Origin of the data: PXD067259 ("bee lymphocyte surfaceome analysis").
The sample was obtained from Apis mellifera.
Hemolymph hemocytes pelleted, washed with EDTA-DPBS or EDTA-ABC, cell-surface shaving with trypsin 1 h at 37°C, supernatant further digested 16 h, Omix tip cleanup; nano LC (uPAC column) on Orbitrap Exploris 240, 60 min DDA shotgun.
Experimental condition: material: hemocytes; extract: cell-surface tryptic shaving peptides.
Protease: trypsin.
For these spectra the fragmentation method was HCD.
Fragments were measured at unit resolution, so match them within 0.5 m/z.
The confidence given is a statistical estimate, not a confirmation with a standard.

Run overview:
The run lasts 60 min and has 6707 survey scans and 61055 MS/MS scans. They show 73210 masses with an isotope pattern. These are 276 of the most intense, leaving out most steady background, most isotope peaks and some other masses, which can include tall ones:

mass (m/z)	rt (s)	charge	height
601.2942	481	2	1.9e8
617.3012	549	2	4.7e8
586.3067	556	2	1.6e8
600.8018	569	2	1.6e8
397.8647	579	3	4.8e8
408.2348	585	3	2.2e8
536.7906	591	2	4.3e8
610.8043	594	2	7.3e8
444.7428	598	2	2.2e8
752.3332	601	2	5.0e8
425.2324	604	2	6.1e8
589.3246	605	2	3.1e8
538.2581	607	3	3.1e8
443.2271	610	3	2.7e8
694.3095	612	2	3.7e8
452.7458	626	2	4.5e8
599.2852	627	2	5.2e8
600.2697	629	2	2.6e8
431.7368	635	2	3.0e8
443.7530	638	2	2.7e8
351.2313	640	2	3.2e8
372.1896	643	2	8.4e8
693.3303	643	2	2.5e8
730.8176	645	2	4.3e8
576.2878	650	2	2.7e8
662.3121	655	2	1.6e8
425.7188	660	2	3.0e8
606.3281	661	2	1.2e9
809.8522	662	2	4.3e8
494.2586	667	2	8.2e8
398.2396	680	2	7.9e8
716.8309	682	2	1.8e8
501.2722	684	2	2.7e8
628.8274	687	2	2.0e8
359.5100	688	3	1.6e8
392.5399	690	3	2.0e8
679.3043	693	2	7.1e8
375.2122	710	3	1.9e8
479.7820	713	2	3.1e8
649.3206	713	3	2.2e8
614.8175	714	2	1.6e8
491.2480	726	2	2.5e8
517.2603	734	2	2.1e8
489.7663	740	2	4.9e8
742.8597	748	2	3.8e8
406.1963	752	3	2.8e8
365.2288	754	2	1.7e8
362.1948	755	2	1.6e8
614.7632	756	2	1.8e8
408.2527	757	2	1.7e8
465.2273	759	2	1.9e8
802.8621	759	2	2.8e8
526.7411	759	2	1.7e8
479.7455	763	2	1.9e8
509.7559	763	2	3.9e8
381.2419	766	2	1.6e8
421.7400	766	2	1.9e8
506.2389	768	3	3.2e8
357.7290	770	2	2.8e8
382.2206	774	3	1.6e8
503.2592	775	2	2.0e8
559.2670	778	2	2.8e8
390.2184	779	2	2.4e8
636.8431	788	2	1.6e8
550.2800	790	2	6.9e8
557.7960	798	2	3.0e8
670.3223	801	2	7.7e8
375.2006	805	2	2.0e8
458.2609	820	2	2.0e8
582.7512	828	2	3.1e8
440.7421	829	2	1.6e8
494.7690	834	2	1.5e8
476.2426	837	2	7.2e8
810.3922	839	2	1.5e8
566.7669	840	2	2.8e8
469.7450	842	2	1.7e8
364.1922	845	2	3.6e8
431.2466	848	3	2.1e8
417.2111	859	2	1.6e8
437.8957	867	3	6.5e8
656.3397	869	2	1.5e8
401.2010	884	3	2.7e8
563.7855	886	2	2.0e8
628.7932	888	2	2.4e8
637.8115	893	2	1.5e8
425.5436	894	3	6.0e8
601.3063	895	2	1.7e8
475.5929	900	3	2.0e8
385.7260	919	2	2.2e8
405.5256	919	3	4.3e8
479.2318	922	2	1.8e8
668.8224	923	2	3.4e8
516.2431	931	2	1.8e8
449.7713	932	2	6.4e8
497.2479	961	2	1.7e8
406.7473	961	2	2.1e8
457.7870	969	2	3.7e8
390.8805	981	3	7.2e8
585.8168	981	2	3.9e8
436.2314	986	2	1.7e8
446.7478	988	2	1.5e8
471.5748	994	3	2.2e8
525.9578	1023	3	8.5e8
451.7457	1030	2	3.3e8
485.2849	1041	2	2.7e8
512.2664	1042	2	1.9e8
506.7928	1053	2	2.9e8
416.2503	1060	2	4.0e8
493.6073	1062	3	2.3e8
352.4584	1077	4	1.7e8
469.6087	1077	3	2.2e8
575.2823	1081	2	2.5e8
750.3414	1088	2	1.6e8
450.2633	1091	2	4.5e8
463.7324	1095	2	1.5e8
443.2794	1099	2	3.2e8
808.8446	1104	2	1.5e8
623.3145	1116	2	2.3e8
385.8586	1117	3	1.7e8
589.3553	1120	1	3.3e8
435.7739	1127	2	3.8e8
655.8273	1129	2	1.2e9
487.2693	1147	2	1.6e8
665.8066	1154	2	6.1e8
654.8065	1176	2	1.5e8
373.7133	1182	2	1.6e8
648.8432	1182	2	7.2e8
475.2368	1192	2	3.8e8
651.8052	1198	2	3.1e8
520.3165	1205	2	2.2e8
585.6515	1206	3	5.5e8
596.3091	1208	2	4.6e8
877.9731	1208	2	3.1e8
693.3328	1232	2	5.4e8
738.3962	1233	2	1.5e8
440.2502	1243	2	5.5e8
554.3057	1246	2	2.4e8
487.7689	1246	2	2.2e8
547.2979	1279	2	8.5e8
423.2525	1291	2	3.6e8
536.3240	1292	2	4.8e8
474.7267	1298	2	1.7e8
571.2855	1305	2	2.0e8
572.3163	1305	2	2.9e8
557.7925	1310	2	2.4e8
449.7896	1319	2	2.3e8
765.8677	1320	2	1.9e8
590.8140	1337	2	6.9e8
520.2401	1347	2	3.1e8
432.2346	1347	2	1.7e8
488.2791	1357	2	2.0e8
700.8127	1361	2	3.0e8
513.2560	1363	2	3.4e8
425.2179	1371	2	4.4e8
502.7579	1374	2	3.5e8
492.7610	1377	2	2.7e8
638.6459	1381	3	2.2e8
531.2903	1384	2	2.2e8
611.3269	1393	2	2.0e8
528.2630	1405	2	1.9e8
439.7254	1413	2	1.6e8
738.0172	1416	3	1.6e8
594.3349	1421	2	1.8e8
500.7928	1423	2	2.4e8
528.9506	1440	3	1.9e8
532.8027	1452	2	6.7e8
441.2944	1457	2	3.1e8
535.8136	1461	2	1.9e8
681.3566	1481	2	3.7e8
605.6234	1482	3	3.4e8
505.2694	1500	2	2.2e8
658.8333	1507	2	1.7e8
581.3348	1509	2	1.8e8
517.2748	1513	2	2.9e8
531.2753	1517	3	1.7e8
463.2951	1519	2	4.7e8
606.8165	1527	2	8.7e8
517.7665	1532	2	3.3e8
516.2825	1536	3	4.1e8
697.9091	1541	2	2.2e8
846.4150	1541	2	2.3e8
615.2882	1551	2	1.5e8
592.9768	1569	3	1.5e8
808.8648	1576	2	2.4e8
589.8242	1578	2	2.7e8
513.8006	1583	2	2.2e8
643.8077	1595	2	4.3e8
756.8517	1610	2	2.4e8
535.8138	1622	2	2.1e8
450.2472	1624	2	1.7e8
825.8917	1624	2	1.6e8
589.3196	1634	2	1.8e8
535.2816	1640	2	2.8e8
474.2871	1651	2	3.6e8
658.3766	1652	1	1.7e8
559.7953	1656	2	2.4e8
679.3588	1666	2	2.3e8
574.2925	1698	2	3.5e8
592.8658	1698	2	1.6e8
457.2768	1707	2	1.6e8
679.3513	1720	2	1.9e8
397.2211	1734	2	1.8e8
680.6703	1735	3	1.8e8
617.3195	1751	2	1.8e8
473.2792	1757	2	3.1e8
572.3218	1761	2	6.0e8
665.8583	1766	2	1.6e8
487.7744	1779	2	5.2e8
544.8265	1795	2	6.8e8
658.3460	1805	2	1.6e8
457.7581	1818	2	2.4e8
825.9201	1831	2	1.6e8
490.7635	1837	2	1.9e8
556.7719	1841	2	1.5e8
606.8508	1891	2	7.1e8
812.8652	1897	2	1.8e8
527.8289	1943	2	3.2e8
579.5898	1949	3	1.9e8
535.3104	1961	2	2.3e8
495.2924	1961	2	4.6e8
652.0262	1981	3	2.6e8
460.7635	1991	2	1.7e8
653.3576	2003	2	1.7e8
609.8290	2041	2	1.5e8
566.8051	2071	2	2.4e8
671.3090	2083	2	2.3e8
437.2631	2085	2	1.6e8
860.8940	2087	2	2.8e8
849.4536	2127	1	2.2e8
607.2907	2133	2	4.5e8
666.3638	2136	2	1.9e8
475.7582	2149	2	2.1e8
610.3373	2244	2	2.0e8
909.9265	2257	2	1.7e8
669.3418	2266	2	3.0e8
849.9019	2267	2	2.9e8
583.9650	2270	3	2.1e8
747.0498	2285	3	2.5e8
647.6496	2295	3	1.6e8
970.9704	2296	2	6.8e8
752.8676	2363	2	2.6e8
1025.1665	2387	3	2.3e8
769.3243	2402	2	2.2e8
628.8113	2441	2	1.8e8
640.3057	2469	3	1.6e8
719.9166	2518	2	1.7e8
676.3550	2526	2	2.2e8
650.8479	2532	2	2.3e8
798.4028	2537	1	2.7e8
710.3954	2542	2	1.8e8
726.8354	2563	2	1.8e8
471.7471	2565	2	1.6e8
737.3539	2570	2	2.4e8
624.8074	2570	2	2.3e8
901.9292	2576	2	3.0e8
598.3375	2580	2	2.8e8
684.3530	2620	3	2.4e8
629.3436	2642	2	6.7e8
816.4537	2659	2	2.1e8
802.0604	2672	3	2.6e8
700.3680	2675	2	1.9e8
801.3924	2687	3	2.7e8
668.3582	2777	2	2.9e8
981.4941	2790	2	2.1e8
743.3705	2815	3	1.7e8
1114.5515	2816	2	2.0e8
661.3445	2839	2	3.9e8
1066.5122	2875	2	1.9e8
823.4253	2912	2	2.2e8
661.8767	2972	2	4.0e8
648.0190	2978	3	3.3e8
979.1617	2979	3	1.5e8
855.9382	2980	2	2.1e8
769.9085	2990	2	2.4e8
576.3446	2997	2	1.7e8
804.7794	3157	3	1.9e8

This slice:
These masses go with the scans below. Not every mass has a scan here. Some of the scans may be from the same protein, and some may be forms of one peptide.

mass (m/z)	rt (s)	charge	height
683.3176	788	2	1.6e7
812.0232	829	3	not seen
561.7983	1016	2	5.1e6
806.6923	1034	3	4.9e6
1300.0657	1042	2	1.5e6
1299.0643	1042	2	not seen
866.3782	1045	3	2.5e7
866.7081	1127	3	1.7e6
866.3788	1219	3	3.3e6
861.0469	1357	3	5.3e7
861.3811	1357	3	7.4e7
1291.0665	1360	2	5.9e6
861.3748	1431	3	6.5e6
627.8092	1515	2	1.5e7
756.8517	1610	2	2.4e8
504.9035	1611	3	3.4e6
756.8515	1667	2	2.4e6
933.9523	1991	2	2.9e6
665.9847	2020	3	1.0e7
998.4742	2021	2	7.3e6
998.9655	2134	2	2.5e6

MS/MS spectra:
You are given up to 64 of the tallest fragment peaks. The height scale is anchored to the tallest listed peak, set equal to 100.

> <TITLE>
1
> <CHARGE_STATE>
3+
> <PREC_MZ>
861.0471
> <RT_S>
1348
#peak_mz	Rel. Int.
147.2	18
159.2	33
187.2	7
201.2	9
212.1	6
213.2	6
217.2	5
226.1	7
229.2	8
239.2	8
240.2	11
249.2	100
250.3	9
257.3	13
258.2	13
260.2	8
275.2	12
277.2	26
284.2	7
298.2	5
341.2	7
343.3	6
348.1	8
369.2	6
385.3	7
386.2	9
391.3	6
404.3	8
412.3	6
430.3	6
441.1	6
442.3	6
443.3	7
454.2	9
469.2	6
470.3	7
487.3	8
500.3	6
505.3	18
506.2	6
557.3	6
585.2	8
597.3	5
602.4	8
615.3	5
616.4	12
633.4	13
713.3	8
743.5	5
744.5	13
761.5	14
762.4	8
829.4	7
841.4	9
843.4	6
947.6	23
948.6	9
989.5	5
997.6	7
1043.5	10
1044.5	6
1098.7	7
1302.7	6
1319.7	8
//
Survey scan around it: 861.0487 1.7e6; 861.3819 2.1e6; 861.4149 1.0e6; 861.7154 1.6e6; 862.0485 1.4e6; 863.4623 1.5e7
Candidates:
  YIMDNSHQQSDWESVQQTEQK: 0.99
Source protein: Bee antiviral protein-1 (bap-1, A0A222LPT2)
Fragment matches:
y1	147.2
y2	275.2
y3	404.3
y4	505.3
y5	633.4
y6	761.5
y8	947.6
b2	277.2
b8	989.5
b11	1319.7
y2-18	257.3
y2-17	258.2
y3-18	386.2
y4-18	487.3
y5-18	615.3
y5-17	616.4
y6-18	743.5
b2-17	260.2
a2	249.2
b12-18^2 or y6-17	744.5
imm. W	159.2
y4 M+1	506.2
y6 M+1	762.4
y8 M+1	948.6

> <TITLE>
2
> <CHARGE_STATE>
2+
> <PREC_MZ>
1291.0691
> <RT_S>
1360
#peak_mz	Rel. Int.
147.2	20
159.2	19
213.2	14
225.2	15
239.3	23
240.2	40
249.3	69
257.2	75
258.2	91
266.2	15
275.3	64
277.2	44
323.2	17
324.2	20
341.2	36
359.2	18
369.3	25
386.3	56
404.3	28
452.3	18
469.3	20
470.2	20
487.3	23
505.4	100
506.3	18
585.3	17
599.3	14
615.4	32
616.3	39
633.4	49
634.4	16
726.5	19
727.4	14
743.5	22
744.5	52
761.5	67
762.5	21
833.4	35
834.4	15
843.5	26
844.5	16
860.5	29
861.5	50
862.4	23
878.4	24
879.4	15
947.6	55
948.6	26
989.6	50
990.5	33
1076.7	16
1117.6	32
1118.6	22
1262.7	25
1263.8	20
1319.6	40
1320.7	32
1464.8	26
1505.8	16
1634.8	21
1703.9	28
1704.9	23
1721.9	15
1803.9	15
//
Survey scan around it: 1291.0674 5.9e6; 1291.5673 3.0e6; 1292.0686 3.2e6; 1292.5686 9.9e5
The same neutral mass as scan 1, in a different charge state and at about the same time. The peaks in common include scan 1's b11, y1, y2, y3, y4, y5, y6 and y8.
Candidates:
  YIMDNSHQQSDWESVQQTEQK: 0.99
Source protein: Bee antiviral protein-1 (bap-1, A0A222LPT2)
Fragment matches:
y1	147.2
y2	275.3
y3	404.3
y4	505.4
y5	633.4
y6	761.5
y7	860.5
y8	947.6
y9	1076.7
y10	1262.7
y12	1464.8
b2	277.2
b7	861.5
b8	989.6
b9	1117.6
b11	1319.6
b12	1505.8
b13	1634.8
b14	1721.9
y2-18	257.2
y2-17	258.2
y3-18	386.3
y4-18	487.3
y5-18	615.4
y6-18	743.5
y14-17	1703.9
a2	249.3
a7	833.4
y6-17 or b12-18^2	744.5
y7-17 or b7-18	843.5
imm. W	159.2
y4 M+1	506.3
y5 M+1	634.4
y6 M+1	762.5
b7 M+1	862.4
y8 M+1	948.6
b8 M+1	990.5
b9 M+1	1118.6
y10 M+1	1263.8
b11 M+1	1320.7
y14-17 M+1	1704.9

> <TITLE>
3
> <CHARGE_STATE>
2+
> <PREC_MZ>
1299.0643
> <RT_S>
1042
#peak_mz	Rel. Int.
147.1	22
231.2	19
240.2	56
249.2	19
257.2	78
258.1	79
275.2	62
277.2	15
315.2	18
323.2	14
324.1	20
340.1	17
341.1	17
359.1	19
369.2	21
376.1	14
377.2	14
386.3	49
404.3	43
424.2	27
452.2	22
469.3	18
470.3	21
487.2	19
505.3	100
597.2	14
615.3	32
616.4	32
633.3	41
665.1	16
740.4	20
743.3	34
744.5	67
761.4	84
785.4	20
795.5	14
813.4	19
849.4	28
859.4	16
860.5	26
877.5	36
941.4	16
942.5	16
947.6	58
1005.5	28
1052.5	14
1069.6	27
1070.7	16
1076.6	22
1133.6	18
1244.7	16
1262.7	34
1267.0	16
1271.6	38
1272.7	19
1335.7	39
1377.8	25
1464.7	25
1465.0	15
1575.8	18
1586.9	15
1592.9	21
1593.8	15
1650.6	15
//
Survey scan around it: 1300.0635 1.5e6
Against scan 2, the neutral mass is about 15.99 Da heavier. Shared peaks include that scan's y4, y5, y6, y7, y8, y9, y10 and y12. Shifted by that mass: that scan's b7 to 877.5, b8 to 1005.5, b9 to 1133.6, b11 to 1335.7, b13 to 1650.6.
Candidates:
  YIM(+15.99)DNSHQQSDWESVQQTEQK: 0.99
Source protein: Bee antiviral protein-1 (bap-1, A0A222LPT2)
Fragment matches:
y1	147.1
y2	275.2
y3	404.3
y4	505.3
y5	633.3
y6	761.4
y7	860.5
y8	947.6
y9	1076.6
y10	1262.7
y11	1377.8
y12	1464.7
y13	1592.9
b2	277.2
b3	424.2
b6	740.4
b7	877.5
b8	1005.5
b9	1133.6
b11	1335.7
b13	1650.6
y2-18	257.2
y3-18	386.3
y4-18	487.2
y5-18	615.3
y5-17	616.4
y10-18	1244.7
y13-17	1575.8
b7-18	859.4
a2	249.2
a7	849.4
y13 M+1	1593.8

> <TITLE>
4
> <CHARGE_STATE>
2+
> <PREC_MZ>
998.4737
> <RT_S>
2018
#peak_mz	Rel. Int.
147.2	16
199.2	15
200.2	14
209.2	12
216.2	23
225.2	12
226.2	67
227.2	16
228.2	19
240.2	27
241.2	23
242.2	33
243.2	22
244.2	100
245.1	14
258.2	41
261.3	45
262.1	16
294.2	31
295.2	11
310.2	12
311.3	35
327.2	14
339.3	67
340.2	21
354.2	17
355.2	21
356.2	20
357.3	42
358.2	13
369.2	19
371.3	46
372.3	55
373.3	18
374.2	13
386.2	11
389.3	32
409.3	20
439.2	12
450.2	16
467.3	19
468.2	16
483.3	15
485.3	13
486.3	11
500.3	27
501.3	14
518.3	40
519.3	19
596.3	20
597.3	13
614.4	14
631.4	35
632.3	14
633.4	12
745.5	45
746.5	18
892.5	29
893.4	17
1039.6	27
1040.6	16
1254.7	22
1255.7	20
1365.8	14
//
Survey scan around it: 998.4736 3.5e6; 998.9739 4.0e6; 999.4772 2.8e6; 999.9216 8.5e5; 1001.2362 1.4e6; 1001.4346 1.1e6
Candidates:
  ENLQEQSQFFNLEQNK: 0.99
Source protein: Bee antiviral protein-1 (bap-1, A0A222LPT2)
Fragment matches:
y1	147.2
y2	261.3
y3	389.3
y4	518.3
y5	631.4
y6	745.5
y7	892.5
y8	1039.6
y10	1254.7
b2	244.2
b3	357.3
b4	485.3
b5	614.4
y3-18	371.3
y3-17	372.3
y4-18	500.3
b2-18	226.2
b3-18	339.3
b4-18	467.3
b5-18	596.3
a2	216.2
b11 or y11-17	1365.8
b3 M+1	358.2
y3-17 M+1	373.3
y4 M+1	519.3
y5 M+1	632.3
y6 M+1	746.5
y7 M+1	893.4
y8 M+1	1040.6
y10 M+1	1255.7

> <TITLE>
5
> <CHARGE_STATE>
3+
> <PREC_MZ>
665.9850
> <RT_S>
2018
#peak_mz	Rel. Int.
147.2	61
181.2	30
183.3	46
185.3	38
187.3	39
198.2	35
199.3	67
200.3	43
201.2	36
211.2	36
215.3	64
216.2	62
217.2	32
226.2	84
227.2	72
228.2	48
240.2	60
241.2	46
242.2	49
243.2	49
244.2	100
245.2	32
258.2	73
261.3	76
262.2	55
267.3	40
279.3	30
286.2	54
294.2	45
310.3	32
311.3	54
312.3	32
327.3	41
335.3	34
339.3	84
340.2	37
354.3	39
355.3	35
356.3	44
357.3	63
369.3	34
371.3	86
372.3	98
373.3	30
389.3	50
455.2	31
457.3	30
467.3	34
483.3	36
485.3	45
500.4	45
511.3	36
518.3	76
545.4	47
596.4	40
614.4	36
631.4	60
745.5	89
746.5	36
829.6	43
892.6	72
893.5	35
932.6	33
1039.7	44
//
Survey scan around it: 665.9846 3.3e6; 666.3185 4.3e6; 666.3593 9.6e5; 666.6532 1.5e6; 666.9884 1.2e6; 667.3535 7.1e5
Same neutral mass as scan 4, at another charge and at about the same time. Recurring here: that scan's y1, y2, y3, y4, y5, y6, y7 and y8.
Candidates:
  ENLQEQSQFFNLEQNK: 0.99
Source protein: Bee antiviral protein-1 (bap-1, A0A222LPT2)
Fragment matches:
y1	147.2
y2	261.3
y3	389.3
y4	518.3
y5	631.4
y6	745.5
y7	892.6
y8	1039.7
b2	244.2
b3	357.3
b4	485.3
b5	614.4
b7	829.6
y3-18	371.3
y6 M+1	746.5
y7 M+1	893.5

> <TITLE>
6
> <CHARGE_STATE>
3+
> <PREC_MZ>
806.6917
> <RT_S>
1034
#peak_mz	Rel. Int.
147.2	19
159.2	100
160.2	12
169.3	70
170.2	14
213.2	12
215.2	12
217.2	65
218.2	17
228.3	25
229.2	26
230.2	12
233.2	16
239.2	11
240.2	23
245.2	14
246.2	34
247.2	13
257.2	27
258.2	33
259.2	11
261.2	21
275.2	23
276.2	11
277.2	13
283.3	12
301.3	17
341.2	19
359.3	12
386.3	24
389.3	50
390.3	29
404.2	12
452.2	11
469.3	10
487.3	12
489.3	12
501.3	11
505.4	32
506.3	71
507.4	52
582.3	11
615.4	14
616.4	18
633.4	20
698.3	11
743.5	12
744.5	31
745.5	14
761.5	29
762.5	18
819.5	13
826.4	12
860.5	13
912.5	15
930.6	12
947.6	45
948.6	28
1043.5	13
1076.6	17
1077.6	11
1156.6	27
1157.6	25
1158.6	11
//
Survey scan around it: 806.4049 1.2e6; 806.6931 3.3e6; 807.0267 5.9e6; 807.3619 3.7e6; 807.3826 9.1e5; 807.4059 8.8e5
Relative to scan 1, this peptide measures about 163.07 Da lighter. Recurring here: that scan's y1, y2, y3, y4, y5, y6 and y8. Shifted by that mass: that scan's b8 to 826.4 (b7 here), b11 to 1156.6 (b10 here).
Candidates:
  IMDNSHQQSDWESVQQTEQK: 0.99
Source protein: Bee antiviral protein-1 (bap-1, A0A222LPT2)
Fragment matches:
y1	147.2
y2	275.2
y3	404.2
y4	505.4
y5	633.4
y6	761.5
y7	860.5
y8	947.6
y9	1076.6
b2	245.2
b6	698.3
b7	826.4
b10	1156.6
y2-18	257.2
y3-18	386.3
y5-17	616.4
y6-18	743.5
y6-17	744.5
y8-17	930.6
a2	217.2
imm. W	159.2
y6-17 M+1	745.5
y6 M+1	762.5
y8 M+1	948.6
y9 M+1	1077.6

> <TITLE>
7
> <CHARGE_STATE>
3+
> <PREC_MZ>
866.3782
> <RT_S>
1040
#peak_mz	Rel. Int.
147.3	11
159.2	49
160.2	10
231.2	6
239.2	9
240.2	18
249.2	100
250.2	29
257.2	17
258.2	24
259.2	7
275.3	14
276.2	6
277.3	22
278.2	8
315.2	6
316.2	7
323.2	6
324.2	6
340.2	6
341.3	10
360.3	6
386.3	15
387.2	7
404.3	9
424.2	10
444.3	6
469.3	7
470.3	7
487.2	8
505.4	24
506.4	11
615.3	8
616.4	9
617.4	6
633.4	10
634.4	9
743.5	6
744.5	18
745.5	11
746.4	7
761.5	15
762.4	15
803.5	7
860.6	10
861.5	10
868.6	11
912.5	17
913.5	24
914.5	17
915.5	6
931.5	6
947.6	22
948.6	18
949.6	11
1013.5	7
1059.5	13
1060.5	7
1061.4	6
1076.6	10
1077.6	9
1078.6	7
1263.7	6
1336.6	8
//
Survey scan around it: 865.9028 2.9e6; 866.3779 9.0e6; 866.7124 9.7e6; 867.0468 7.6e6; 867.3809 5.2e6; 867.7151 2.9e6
Same neutral mass as scan 3, at another charge and at about the same time. The peaks in common include scan 3's y2, y3, y4, y5, y6, y7, y8 and y9.
Candidates:
  YIM(+15.99)DNSHQQSDWESVQQTEQK: 0.98
Source protein: Bee antiviral protein-1 (bap-1, A0A222LPT2)
Fragment matches:
y1	147.3
y2	275.3
y3	404.3
y4	505.4
y5	633.4
y6	761.5
y7	860.6
y8	947.6
y9	1076.6
b2	277.3
b3	424.2
y2-18	257.2
y2-17	258.2
y3-18	386.3
y5-18	615.3
y5-17	616.4
y6-18	743.5
y6-17	744.5
y9-17	1059.5
a2	249.2
imm. W	159.2
y9-17 M+1	1060.5

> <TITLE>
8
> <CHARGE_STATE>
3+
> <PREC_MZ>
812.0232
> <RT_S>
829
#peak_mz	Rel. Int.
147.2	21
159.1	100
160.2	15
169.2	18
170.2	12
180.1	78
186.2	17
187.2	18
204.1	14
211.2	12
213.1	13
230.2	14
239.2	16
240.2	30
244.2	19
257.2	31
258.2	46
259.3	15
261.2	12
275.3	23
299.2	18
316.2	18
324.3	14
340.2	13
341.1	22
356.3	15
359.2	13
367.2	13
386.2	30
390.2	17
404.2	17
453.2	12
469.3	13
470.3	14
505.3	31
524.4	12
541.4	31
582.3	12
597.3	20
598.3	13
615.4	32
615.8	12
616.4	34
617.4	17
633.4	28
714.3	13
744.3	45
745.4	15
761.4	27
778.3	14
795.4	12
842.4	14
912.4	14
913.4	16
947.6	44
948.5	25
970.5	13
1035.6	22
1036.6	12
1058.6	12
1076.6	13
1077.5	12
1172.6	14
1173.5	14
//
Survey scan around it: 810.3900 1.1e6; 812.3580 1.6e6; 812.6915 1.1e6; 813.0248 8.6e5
Against scan 6, this peptide measures about 15.99 Da heavier. Recurring here: that scan's y1, y2, y3, y4, y5, y6, y8 and y9. Shifted by that mass: scan 6's b2 to 261.2, b6 to 714.3, b7 to 842.4, b10 to 1172.6.
Candidates:
  IM(+15.99)DNSHQQSDWESVQQTEQK: 0.99
Source protein: Bee antiviral protein-1 (bap-1, A0A222LPT2)
Fragment matches:
y1	147.2
y2	275.3
y3	404.2
y4	505.3
y5	633.4
y6	761.4
y8	947.6
y9	1076.6
b2	261.2
b6	714.3
b7	842.4
b8	970.5
b10	1172.6
b12^2	744.3
y2-18	257.2
y2-17	258.2
y5-18	615.4
y5-17	616.4
y9-18	1058.6
imm. W	159.1
y5-17 M+1	617.4
y8 M+1	948.5

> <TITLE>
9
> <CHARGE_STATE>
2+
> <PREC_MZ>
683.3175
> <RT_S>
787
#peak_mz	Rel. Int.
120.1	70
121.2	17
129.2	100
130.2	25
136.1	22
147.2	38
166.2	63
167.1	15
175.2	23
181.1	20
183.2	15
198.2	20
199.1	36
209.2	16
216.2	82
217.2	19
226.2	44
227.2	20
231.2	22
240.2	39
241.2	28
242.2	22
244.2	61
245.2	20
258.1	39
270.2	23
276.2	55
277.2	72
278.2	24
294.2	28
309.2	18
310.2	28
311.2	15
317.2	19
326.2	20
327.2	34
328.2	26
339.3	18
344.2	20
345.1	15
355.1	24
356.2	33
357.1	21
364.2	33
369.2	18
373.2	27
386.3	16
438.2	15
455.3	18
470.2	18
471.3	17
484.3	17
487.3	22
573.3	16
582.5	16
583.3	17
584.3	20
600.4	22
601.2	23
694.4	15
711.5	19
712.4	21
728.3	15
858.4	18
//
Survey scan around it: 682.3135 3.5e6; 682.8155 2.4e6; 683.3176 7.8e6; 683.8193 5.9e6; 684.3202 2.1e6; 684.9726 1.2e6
Candidates:
  DKENLQEQSQF: 0.99
Source protein: Bee antiviral protein-1 (bap-1, A0A222LPT2)
Fragment matches:
y1	166.2
y2	294.2
b2	244.2
b3	373.2
b4	487.3
b5	600.4
b6	728.3
y2-18	276.2
b2-18	226.2
b3-18	355.1
b3-17	356.2
b4-17	470.2
b5-17	583.3
b6-17	711.5
a2	216.2
imm. F	120.1

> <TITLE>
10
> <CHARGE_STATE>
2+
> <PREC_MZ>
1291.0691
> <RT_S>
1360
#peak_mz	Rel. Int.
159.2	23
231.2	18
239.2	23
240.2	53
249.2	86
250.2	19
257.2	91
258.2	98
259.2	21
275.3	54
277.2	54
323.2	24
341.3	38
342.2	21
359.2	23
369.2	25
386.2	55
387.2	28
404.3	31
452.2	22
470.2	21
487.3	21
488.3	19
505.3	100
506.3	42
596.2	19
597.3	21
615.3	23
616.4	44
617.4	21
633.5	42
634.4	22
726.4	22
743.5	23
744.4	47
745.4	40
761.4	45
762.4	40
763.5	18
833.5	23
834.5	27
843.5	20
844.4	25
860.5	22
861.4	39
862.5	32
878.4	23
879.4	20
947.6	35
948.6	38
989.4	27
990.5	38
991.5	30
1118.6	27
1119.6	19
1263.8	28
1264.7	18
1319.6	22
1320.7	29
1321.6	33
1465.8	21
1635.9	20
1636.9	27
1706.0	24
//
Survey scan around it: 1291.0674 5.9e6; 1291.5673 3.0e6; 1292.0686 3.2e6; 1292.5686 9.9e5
The same precursor as scan 2 and at about the same time. Recurring here: that scan's b11, y2, y3, y4, y5, y6, y7 and y8.
Candidates:
  YIMDNSHQQSDWESVQQTEQK: 0.99
Source protein: Bee antiviral protein-1 (bap-1, A0A222LPT2)
Fragment matches:
y2	275.3
y3	404.3
y4	505.3
y5	633.5
y6	761.4
y7	860.5
y8	947.6
b2	277.2
b7	861.4
b8	989.4
b11	1319.6
y2-18	257.2
y2-17	258.2
y3-18	386.2
y4-18	487.3
y5-18	615.3
y6-18	743.5
b7-17	844.4
a2	249.2
a7	833.5
y6-17 or b12-18^2	744.4
y7-17 or b7-18	843.5
imm. W	159.2
y4 M+1	506.3
y5 M+1	634.4

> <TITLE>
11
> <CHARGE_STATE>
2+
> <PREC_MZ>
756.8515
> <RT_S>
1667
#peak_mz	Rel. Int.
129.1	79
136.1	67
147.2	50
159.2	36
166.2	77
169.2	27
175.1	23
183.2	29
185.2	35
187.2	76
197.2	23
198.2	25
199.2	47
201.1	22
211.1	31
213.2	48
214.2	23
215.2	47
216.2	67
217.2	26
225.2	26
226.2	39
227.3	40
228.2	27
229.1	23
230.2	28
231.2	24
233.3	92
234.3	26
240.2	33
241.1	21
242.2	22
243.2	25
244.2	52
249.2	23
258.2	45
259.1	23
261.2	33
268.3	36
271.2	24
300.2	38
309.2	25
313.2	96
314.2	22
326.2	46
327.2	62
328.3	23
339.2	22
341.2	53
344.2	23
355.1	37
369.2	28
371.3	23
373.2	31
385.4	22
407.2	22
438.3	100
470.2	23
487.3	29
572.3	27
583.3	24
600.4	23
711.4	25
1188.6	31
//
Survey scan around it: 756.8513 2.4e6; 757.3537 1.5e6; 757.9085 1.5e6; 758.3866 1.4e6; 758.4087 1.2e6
Against scan 9, the neutral mass is about 147.07 Da heavier. Recurring here: that scan's b2, b3, b4, b5 and y1.
Candidates:
  DKENLQEQSQFF: 0.99
Source protein: Bee antiviral protein-1 (bap-1, A0A222LPT2)
Fragment matches:
y1	166.2
y2	313.2
b2	244.2
b3	373.2
b4	487.3
b5	600.4
b2-18	226.2
b2-17	227.3
b3-18	355.1
b4-17	470.2
b5-17	583.3
b6-17	711.4
a2	216.2
a5	572.3

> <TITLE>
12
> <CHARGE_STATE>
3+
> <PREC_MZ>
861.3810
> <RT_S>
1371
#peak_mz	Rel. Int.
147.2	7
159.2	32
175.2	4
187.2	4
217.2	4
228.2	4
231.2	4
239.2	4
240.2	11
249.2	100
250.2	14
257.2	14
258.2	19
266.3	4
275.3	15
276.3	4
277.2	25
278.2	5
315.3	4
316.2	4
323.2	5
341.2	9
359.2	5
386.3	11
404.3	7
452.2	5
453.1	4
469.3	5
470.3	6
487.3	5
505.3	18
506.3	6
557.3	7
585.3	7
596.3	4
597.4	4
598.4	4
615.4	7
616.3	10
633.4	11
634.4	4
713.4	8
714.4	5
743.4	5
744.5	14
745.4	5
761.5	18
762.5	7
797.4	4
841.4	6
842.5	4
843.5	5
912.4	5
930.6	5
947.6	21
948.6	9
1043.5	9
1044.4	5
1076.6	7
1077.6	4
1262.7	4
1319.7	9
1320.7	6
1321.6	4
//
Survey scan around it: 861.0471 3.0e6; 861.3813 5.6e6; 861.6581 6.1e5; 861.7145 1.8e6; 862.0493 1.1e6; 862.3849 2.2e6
Candidates:
  YIMDNSHQQSDWESVQQTEQK with an M+1 precursor: 0.99
Source protein: Bee antiviral protein-1 (bap-1, A0A222LPT2)
Fragment matches:
y1	147.2
y2	275.3
y3	404.3
y5	633.4
y6	761.5
y8	947.6
y9	1076.6
y10	1262.7
b2	277.2
b11	1319.7
y2-18	257.2
y2-17	258.2
y3-18	386.3
y4-18	487.3
y5-18	615.4
y5-17	616.3
y6-18	743.4
y8-17	930.6
a2	249.2
y4 or b4-18	505.3
y6-17 or b12-18^2	744.5
imm. W	159.2
y5 M+1	634.4
y6 M+1	762.5
y8 M+1	948.6
y9 M+1	1077.6
b11 M+1	1320.7

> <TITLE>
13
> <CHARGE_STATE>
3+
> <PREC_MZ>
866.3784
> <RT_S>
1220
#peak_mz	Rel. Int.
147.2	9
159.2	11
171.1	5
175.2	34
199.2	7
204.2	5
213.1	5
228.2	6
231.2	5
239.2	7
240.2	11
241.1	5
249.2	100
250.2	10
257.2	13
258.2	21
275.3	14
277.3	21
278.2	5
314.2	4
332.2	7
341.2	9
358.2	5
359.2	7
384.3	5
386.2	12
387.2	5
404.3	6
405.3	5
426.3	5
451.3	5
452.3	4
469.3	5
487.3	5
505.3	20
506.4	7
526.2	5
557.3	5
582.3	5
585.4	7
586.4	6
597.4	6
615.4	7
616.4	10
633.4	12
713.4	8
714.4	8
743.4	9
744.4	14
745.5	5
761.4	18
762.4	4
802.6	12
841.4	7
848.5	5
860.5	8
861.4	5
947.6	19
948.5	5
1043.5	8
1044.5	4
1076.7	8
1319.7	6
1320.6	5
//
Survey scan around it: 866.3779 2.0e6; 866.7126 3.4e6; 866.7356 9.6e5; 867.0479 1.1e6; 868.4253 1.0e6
The same precursor as scan 7, but 3 min later. The peaks in common include scan 7's y2, y3, y4, y5, y6, y7, y8 and y9.
Candidates:
  YIM(+15.99)DNSHQQSDWESVQQTEQK: 0.85
  YIMDNSHQQSDW(+15.99)ESVQQTEQK: 0.15
Source protein: Bee antiviral protein-1 (bap-1, A0A222LPT2)
Fragment matches, assuming the first:
y1	147.2
y2	275.3
y3	404.3
y4	505.3
y5	633.4
y6	761.4
y7	860.5
y8	947.6
y9	1076.7
b2	277.3
y2-18	257.2
y2-17	258.2
y3-18	386.2
y4-18	487.3
y5-18	615.4
y5-17	616.4
y6-18	743.4
y6-17	744.4
a2	249.2
imm. W	159.2
y4 M+1	506.4
y6-17 M+1	745.5
y6 M+1	762.4
y7 M+1	861.4
y8 M+1	948.5

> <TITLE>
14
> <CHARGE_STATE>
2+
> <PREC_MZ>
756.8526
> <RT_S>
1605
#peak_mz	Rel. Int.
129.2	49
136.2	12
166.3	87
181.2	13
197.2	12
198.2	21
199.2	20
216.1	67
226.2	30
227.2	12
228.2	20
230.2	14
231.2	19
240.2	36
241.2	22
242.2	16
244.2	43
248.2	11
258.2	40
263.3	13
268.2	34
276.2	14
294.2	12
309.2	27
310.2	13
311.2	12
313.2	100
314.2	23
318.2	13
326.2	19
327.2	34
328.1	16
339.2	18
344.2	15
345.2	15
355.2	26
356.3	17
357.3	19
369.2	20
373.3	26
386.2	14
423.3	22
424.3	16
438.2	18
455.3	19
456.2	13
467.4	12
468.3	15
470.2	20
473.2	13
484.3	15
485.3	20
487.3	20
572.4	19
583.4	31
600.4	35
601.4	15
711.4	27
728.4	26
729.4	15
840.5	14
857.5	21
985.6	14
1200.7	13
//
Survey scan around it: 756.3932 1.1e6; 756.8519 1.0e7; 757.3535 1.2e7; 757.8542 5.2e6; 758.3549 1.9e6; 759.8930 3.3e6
Same precursor as scan 11. Shared peaks include scan 11's b2, b3, b4, b5, y1 and y2.
Candidates:
  DKENLQEQSQFF: 0.99
Source protein: Bee antiviral protein-1 (bap-1, A0A222LPT2)
Fragment matches:
y1	166.3
y2	313.2
b2	244.2
b3	373.3
b4	487.3
b5	600.4
b6	728.4
b7	857.5
b8	985.6
b10	1200.7
y3-18	423.3
b2-18	226.2
b3-18	355.2
b4-17	470.2
b5-17	583.4
b6-17	711.4
b7-17	840.5
a2	216.1
a5	572.4
b5 M+1	601.4
b6 M+1	729.4

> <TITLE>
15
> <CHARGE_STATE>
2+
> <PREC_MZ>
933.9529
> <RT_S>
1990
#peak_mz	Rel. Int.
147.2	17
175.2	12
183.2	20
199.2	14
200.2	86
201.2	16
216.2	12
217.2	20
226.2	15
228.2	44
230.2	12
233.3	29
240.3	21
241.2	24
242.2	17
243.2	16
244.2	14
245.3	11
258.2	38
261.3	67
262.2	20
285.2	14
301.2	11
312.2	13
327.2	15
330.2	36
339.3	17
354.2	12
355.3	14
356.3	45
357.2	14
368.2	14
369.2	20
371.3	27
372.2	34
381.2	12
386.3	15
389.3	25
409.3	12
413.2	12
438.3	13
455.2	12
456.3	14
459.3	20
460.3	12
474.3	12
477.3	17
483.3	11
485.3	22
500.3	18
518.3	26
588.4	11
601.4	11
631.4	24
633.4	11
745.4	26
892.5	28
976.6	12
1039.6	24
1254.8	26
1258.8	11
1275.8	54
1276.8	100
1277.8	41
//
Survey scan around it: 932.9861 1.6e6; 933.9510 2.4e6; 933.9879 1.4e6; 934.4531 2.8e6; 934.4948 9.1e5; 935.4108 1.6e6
Compared with scan 4, this peptide measures about 129.04 Da lighter. Recurring here: that scan's y2, y3, y4, y5, y6, y7, y8 and y10. Shifted by that mass: scan 4's b3 to 228.2 (b2 here), b4 to 356.3 (b3 here), b5 to 485.3 (b4 here).
Candidates:
  NLQEQSQFFNLEQNK: 0.99
Source protein: Bee antiviral protein-1 (bap-1, A0A222LPT2)
Fragment matches:
y1	147.2
y2	261.3
y3	389.3
y4	518.3
y5	631.4
y6	745.4
y7	892.5
y8	1039.6
y10	1254.8
b2	228.2
b3	356.3
b4	485.3
y3-18	371.3
y3-17	372.2
y4-18	500.3
b3-17	339.3
a2	200.2
b3 M+1	357.2

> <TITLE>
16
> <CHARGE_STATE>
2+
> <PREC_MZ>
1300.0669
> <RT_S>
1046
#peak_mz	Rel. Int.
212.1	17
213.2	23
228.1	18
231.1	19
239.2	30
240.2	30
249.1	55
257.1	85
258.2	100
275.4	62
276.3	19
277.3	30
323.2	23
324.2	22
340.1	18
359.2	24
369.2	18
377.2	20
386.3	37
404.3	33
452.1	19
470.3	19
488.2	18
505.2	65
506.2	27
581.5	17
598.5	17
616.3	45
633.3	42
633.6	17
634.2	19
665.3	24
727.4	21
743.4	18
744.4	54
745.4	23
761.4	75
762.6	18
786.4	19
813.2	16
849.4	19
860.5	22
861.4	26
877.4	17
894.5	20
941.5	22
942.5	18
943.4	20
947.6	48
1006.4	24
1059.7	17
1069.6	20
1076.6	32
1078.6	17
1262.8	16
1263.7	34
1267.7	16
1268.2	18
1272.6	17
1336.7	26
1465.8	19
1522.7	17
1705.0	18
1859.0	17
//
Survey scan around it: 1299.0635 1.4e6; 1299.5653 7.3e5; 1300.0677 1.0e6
Candidates:
  YIM(+15.99)DNSHQQSDWESVQQTEQK with an M+2 precursor: 0.45
  YIM(+15.99)DNSHQ(+0.98)QSDWESVQQTEQK with an M+1 precursor: 0.45
Source protein: Bee antiviral protein-1 (bap-1, A0A222LPT2)
Fragment matches, assuming the first:
y2	275.4
y3	404.3
y4	505.2
y5	633.3
y6	761.4
y8	947.6
y9	1076.6
y10	1262.8
b2	277.3
b7	877.4
y2-18	257.1
y3-18	386.3
y4-17	488.2
y6-18	743.4
y6-17	744.4
y9-17	1059.7
y18-18^2	1078.6
a2	249.1
a7	849.4
y7 or b7-17	860.5
y4 M+1	506.2
y6-17 M+1	745.4
y6 M+1	762.6

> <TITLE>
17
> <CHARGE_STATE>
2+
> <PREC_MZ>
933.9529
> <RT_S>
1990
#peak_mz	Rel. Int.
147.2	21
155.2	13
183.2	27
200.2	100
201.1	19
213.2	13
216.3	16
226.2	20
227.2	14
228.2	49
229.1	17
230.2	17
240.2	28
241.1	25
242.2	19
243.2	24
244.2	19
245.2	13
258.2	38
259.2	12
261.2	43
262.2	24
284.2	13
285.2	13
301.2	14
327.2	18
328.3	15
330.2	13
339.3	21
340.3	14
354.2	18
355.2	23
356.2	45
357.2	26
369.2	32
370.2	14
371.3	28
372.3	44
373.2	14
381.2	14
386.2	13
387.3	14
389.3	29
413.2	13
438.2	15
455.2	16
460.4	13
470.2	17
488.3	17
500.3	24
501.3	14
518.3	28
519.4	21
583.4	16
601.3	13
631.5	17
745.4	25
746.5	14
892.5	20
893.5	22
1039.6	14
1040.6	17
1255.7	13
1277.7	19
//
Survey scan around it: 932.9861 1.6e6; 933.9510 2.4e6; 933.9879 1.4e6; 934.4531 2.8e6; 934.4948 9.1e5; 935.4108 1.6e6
Same precursor as scan 15 and at about the same time. Shared peaks include that scan's y1, y2, y3, y4, y5, y6, y7 and y8.
Candidates:
  NLQEQSQFFNLEQNK: 0.99
Source protein: Bee antiviral protein-1 (bap-1, A0A222LPT2)
Fragment matches:
y1	147.2
y2	261.2
y3	389.3
y4	518.3
y5	631.5
y6	745.4
y7	892.5
y8	1039.6
b2	228.2
b3	356.2
y2-18	243.2
y3-18	371.3
y3-17	372.3
y4-18	500.3
b3-17	339.3
a2	200.2
y3-17 M+1	373.2
y6 M+1	746.5

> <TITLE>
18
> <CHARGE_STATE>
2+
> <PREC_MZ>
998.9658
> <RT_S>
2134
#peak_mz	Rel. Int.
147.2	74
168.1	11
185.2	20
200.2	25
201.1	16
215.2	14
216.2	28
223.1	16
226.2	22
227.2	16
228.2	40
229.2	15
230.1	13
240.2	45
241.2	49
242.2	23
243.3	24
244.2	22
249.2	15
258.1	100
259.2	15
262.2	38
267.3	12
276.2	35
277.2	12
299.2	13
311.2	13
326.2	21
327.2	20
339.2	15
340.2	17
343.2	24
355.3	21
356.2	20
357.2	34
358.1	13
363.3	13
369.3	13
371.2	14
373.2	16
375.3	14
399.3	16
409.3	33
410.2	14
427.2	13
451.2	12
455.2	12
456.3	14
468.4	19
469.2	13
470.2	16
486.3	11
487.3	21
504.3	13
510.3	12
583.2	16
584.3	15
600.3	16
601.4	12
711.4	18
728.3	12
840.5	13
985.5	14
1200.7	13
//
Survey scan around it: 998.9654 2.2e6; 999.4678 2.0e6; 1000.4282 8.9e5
Against scan 14, the neutral mass is about 484.23 Da heavier. Shared peaks include scan 14's b3, b4, b5, b6, b8 and b10.
Candidates:
  DKENLQEQSQFFNLEQ: 0.99
Source protein: Bee antiviral protein-1 (bap-1, A0A222LPT2)
Fragment matches:
y1	147.2
y2	276.2
b3	373.2
b4	487.3
b5	600.3
b6	728.3
b8	985.5
b10	1200.7
y2-18	258.1
y3-18	371.2
y4-17	486.3
b2-18	226.2
b3-18	355.3
b4-17	470.2
b5-17	583.2
b6-17	711.4
b7-17	840.5
a2	216.2

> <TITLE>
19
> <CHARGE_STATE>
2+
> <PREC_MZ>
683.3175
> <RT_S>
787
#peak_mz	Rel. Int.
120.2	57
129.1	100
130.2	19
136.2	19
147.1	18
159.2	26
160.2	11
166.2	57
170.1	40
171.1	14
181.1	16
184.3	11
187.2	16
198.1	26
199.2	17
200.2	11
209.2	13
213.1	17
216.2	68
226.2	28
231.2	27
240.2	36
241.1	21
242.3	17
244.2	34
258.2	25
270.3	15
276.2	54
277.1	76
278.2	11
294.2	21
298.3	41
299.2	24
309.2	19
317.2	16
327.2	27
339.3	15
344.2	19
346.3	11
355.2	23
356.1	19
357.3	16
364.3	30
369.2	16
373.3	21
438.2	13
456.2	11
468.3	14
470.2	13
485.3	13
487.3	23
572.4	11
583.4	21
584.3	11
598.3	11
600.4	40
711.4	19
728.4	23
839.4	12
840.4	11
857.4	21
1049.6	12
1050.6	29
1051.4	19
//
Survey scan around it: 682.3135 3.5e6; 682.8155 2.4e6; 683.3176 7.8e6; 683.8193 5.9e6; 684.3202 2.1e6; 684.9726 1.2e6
Same precursor as scan 9 and at about the same time. Shared peaks include that scan's b2, b3, b4, b5, b6, y1 and y2.
Candidates:
  DKENLQEQSQF: 0.99
Source protein: Bee antiviral protein-1 (bap-1, A0A222LPT2)
Fragment matches:
y1	166.2
y2	294.2
b2	244.2
b3	373.3
b4	487.3
b5	600.4
b6	728.4
b7	857.4
y2-18	276.2
y2-17	277.1
b2-18	226.2
b3-18	355.2
b4-17	470.2
b5-17	583.4
b6-17	711.4
b7-18	839.4
a2	216.2
a5	572.4
imm. F	120.2

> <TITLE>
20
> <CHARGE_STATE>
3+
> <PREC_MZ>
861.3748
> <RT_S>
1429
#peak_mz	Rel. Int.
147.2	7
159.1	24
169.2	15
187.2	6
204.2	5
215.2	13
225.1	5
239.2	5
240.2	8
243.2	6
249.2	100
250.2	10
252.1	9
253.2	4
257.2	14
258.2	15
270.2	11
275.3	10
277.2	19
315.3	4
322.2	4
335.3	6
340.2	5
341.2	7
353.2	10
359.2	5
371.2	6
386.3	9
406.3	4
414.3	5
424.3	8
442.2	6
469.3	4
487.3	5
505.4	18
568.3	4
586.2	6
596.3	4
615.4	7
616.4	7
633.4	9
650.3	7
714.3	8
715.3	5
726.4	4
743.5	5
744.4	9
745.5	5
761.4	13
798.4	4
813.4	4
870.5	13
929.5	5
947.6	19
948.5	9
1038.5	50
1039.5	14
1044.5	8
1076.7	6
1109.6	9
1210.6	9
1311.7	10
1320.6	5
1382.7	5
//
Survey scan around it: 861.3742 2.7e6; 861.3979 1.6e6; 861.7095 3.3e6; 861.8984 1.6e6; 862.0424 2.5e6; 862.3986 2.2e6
Relative to scan 2, this peptide measures about 0.98 Da heavier. Shared peaks include that scan's b2, y1, y2, y4, y5, y6, y8 and y9.
Candidates:
  YIMDN(+0.98)SHQQSDWESVQQTEQK: 0.80
  YIMDNSHQQ(+0.98)SDWESVQQTEQK: 0.05
  YIMDNSHQ(+0.98)QSDWESVQQTEQK: 0.05
Source protein: Bee antiviral protein-1 (bap-1, A0A222LPT2)
Fragment matches, assuming the first:
y1	147.2
y2	275.3
y4	505.4
y5	633.4
y6	761.4
y8	947.6
y9	1076.7
b2	277.2
b11	1320.6
y2-18	257.2
y2-17	258.2
y3-18	386.3
y5-18	615.4
y5-17	616.4
y6-18	743.5
y6-17	744.4
a2	249.2
imm. W	159.1
y6-17 M+1	745.5
y8 M+1	948.5

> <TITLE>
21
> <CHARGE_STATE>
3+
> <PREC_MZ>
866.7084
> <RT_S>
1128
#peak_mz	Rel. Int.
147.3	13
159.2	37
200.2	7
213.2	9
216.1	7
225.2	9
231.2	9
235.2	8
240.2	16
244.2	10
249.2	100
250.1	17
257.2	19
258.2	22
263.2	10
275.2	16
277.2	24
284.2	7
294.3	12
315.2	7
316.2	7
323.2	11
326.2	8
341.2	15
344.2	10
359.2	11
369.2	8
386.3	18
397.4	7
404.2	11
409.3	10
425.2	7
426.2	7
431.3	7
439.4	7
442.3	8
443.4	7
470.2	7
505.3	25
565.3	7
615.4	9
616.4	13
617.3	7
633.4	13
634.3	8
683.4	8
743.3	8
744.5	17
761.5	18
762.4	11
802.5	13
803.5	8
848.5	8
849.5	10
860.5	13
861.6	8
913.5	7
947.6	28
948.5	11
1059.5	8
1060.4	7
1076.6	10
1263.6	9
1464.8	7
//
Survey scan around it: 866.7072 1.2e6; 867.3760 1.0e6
Compared with scan 3, the neutral mass is about 0.99 Da heavier. Shared peaks include scan 3's y3, y4, y5, y6, y7, y8, y9 and y12.
Candidates:
  YIM(+15.99)DN(+0.98)SHQQSDWESVQQTEQK: 0.65
  YIM(+15.99)DNSHQQ(+0.98)SDWESVQQTEQK: 0.10
  YIM(+15.99)DNSHQ(+0.98)QSDWESVQQTEQK: 0.10
  YIM(+15.99)DNSHQQSDWESVQQTEQK with an M+1 precursor: 0.05
Source protein: Bee antiviral protein-1 (bap-1, A0A222LPT2)
Fragment matches, assuming the first:
y1	147.3
y2	275.2
y3	404.2
y4	505.3
y5	633.4
y6	761.5
y7	860.5
y8	947.6
y9	1076.6
y12	1464.8
b2	277.2
y2-18	257.2
y2-17	258.2
y3-18	386.3
y5-18	615.4
y5-17	616.4
y6-18	743.3
y6-17	744.5
y9-17	1059.5
a2	249.2
imm. W	159.2
y5-17 M+1	617.3
y6 M+1	762.4
y7 M+1	861.6
y8 M+1	948.5
y9-17 M+1	1060.4

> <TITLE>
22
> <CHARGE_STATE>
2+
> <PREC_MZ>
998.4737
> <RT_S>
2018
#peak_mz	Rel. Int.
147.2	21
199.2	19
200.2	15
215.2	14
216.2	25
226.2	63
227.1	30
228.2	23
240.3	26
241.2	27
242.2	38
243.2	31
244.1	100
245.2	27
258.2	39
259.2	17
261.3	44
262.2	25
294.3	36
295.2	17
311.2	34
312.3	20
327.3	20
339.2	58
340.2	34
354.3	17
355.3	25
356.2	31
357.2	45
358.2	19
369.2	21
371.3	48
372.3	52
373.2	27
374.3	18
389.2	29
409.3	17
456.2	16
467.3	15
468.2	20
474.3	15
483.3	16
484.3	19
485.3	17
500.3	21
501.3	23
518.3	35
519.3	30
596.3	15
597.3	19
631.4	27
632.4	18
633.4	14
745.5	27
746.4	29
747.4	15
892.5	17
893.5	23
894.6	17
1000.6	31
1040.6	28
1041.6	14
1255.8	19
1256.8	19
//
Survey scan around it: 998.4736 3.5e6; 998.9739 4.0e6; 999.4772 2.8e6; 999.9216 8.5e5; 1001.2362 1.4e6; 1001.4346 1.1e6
The same precursor as scan 4 and at about the same time. Shared peaks include that scan's b4, y1, y2, y3, y4, y5, y6 and y7.
Candidates:
  ENLQEQSQFFNLEQNK: 0.99
Source protein: Bee antiviral protein-1 (bap-1, A0A222LPT2)
Fragment matches:
y1	147.2
y2	261.3
y3	389.2
y4	518.3
y5	631.4
y6	745.5
y7	892.5
b2	244.1
b3	357.2
b4	485.3
y3-18	371.3
y3-17	372.3
y4-18	500.3
y4-17	501.3
b2-18	226.2
b3-18	339.2
b4-18	467.3
b4-17	468.2
b5-18	596.3
b5-17	597.3
a2	216.2

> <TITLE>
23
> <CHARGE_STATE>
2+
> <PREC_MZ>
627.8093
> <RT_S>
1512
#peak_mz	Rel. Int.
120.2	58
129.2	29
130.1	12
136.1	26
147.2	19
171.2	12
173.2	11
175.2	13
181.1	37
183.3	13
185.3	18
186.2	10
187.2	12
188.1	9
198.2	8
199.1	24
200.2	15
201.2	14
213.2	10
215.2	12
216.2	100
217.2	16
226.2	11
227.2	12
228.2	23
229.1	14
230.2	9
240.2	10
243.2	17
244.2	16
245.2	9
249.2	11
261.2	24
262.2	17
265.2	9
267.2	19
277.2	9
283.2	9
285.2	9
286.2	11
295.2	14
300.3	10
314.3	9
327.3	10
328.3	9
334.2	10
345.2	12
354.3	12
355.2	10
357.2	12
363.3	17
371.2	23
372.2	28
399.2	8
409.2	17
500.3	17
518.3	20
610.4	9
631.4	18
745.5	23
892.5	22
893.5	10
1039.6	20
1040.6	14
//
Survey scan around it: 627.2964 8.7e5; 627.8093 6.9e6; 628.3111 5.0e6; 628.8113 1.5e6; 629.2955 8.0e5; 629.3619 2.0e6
Compared with scan 15, this peptide measures about 612.29 Da lighter. Recurring here: that scan's y1, y2, y4, y5, y6, y7 and y8.
Candidates:
  SQFFNLEQNK: 0.99
Source protein: Bee antiviral protein-1 (bap-1, A0A222LPT2)
Fragment matches:
y1	147.2
y2	261.2
y4	518.3
y5	631.4
y6	745.5
y7	892.5
y8	1039.6
b2	216.2
b3	363.3
y1-18	129.2
y3-18	371.2
y4-18	500.3
b2-18	198.2
b2-17	199.1
b3-18	345.2
imm. F	120.2
y7 M+1	893.5
y8 M+1	1040.6

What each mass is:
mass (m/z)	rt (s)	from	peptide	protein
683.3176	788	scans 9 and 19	DKENLQEQSQF	bap-1
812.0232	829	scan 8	IM(+15.99)DNSHQQSDWESVQQTEQK	bap-1
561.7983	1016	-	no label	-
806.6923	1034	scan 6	IMDNSHQQSDWESVQQTEQK	bap-1
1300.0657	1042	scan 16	YIM(+15.99)DNSHQQSDWESVQQTEQK with an M+2 precursor (uncertain)	bap-1
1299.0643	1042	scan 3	YIM(+15.99)DNSHQQSDWESVQQTEQK	bap-1
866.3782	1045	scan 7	YIM(+15.99)DNSHQQSDWESVQQTEQK	bap-1
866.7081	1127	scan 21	YIM(+15.99)DN(+0.98)SHQQSDWESVQQTEQK (modification uncertain)	bap-1
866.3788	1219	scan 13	YIM(+15.99)DNSHQQSDWESVQQTEQK (site uncertain)	bap-1
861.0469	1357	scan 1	YIMDNSHQQSDWESVQQTEQK	bap-1
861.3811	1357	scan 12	YIMDNSHQQSDWESVQQTEQK with an M+1 precursor	bap-1
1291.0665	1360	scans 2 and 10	YIMDNSHQQSDWESVQQTEQK	bap-1
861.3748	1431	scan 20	YIMDN(+0.98)SHQQSDWESVQQTEQK (site uncertain)	bap-1
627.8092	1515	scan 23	SQFFNLEQNK	bap-1
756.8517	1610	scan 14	DKENLQEQSQFF	bap-1
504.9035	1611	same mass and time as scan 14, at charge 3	DKENLQEQSQFF	bap-1
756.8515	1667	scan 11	DKENLQEQSQFF	bap-1
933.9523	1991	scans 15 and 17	NLQEQSQFFNLEQNK	bap-1
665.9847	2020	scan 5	ENLQEQSQFFNLEQNK	bap-1
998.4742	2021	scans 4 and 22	ENLQEQSQFFNLEQNK	bap-1
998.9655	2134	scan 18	DKENLQEQSQFFNLEQ	bap-1

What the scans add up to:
- Scans 1, 2, 3, 4, 5, 6, 7, 8, 9, 10, 11, 12, 13, 14, 15, 16, 17, 18, 19, 20, 21, 22 and 23: 8 peptides of Bee antiviral protein-1 (bap-1, A0A222LPT2). These scans cover residues 1239-1256 and 1262-1282 of its 1511 residues.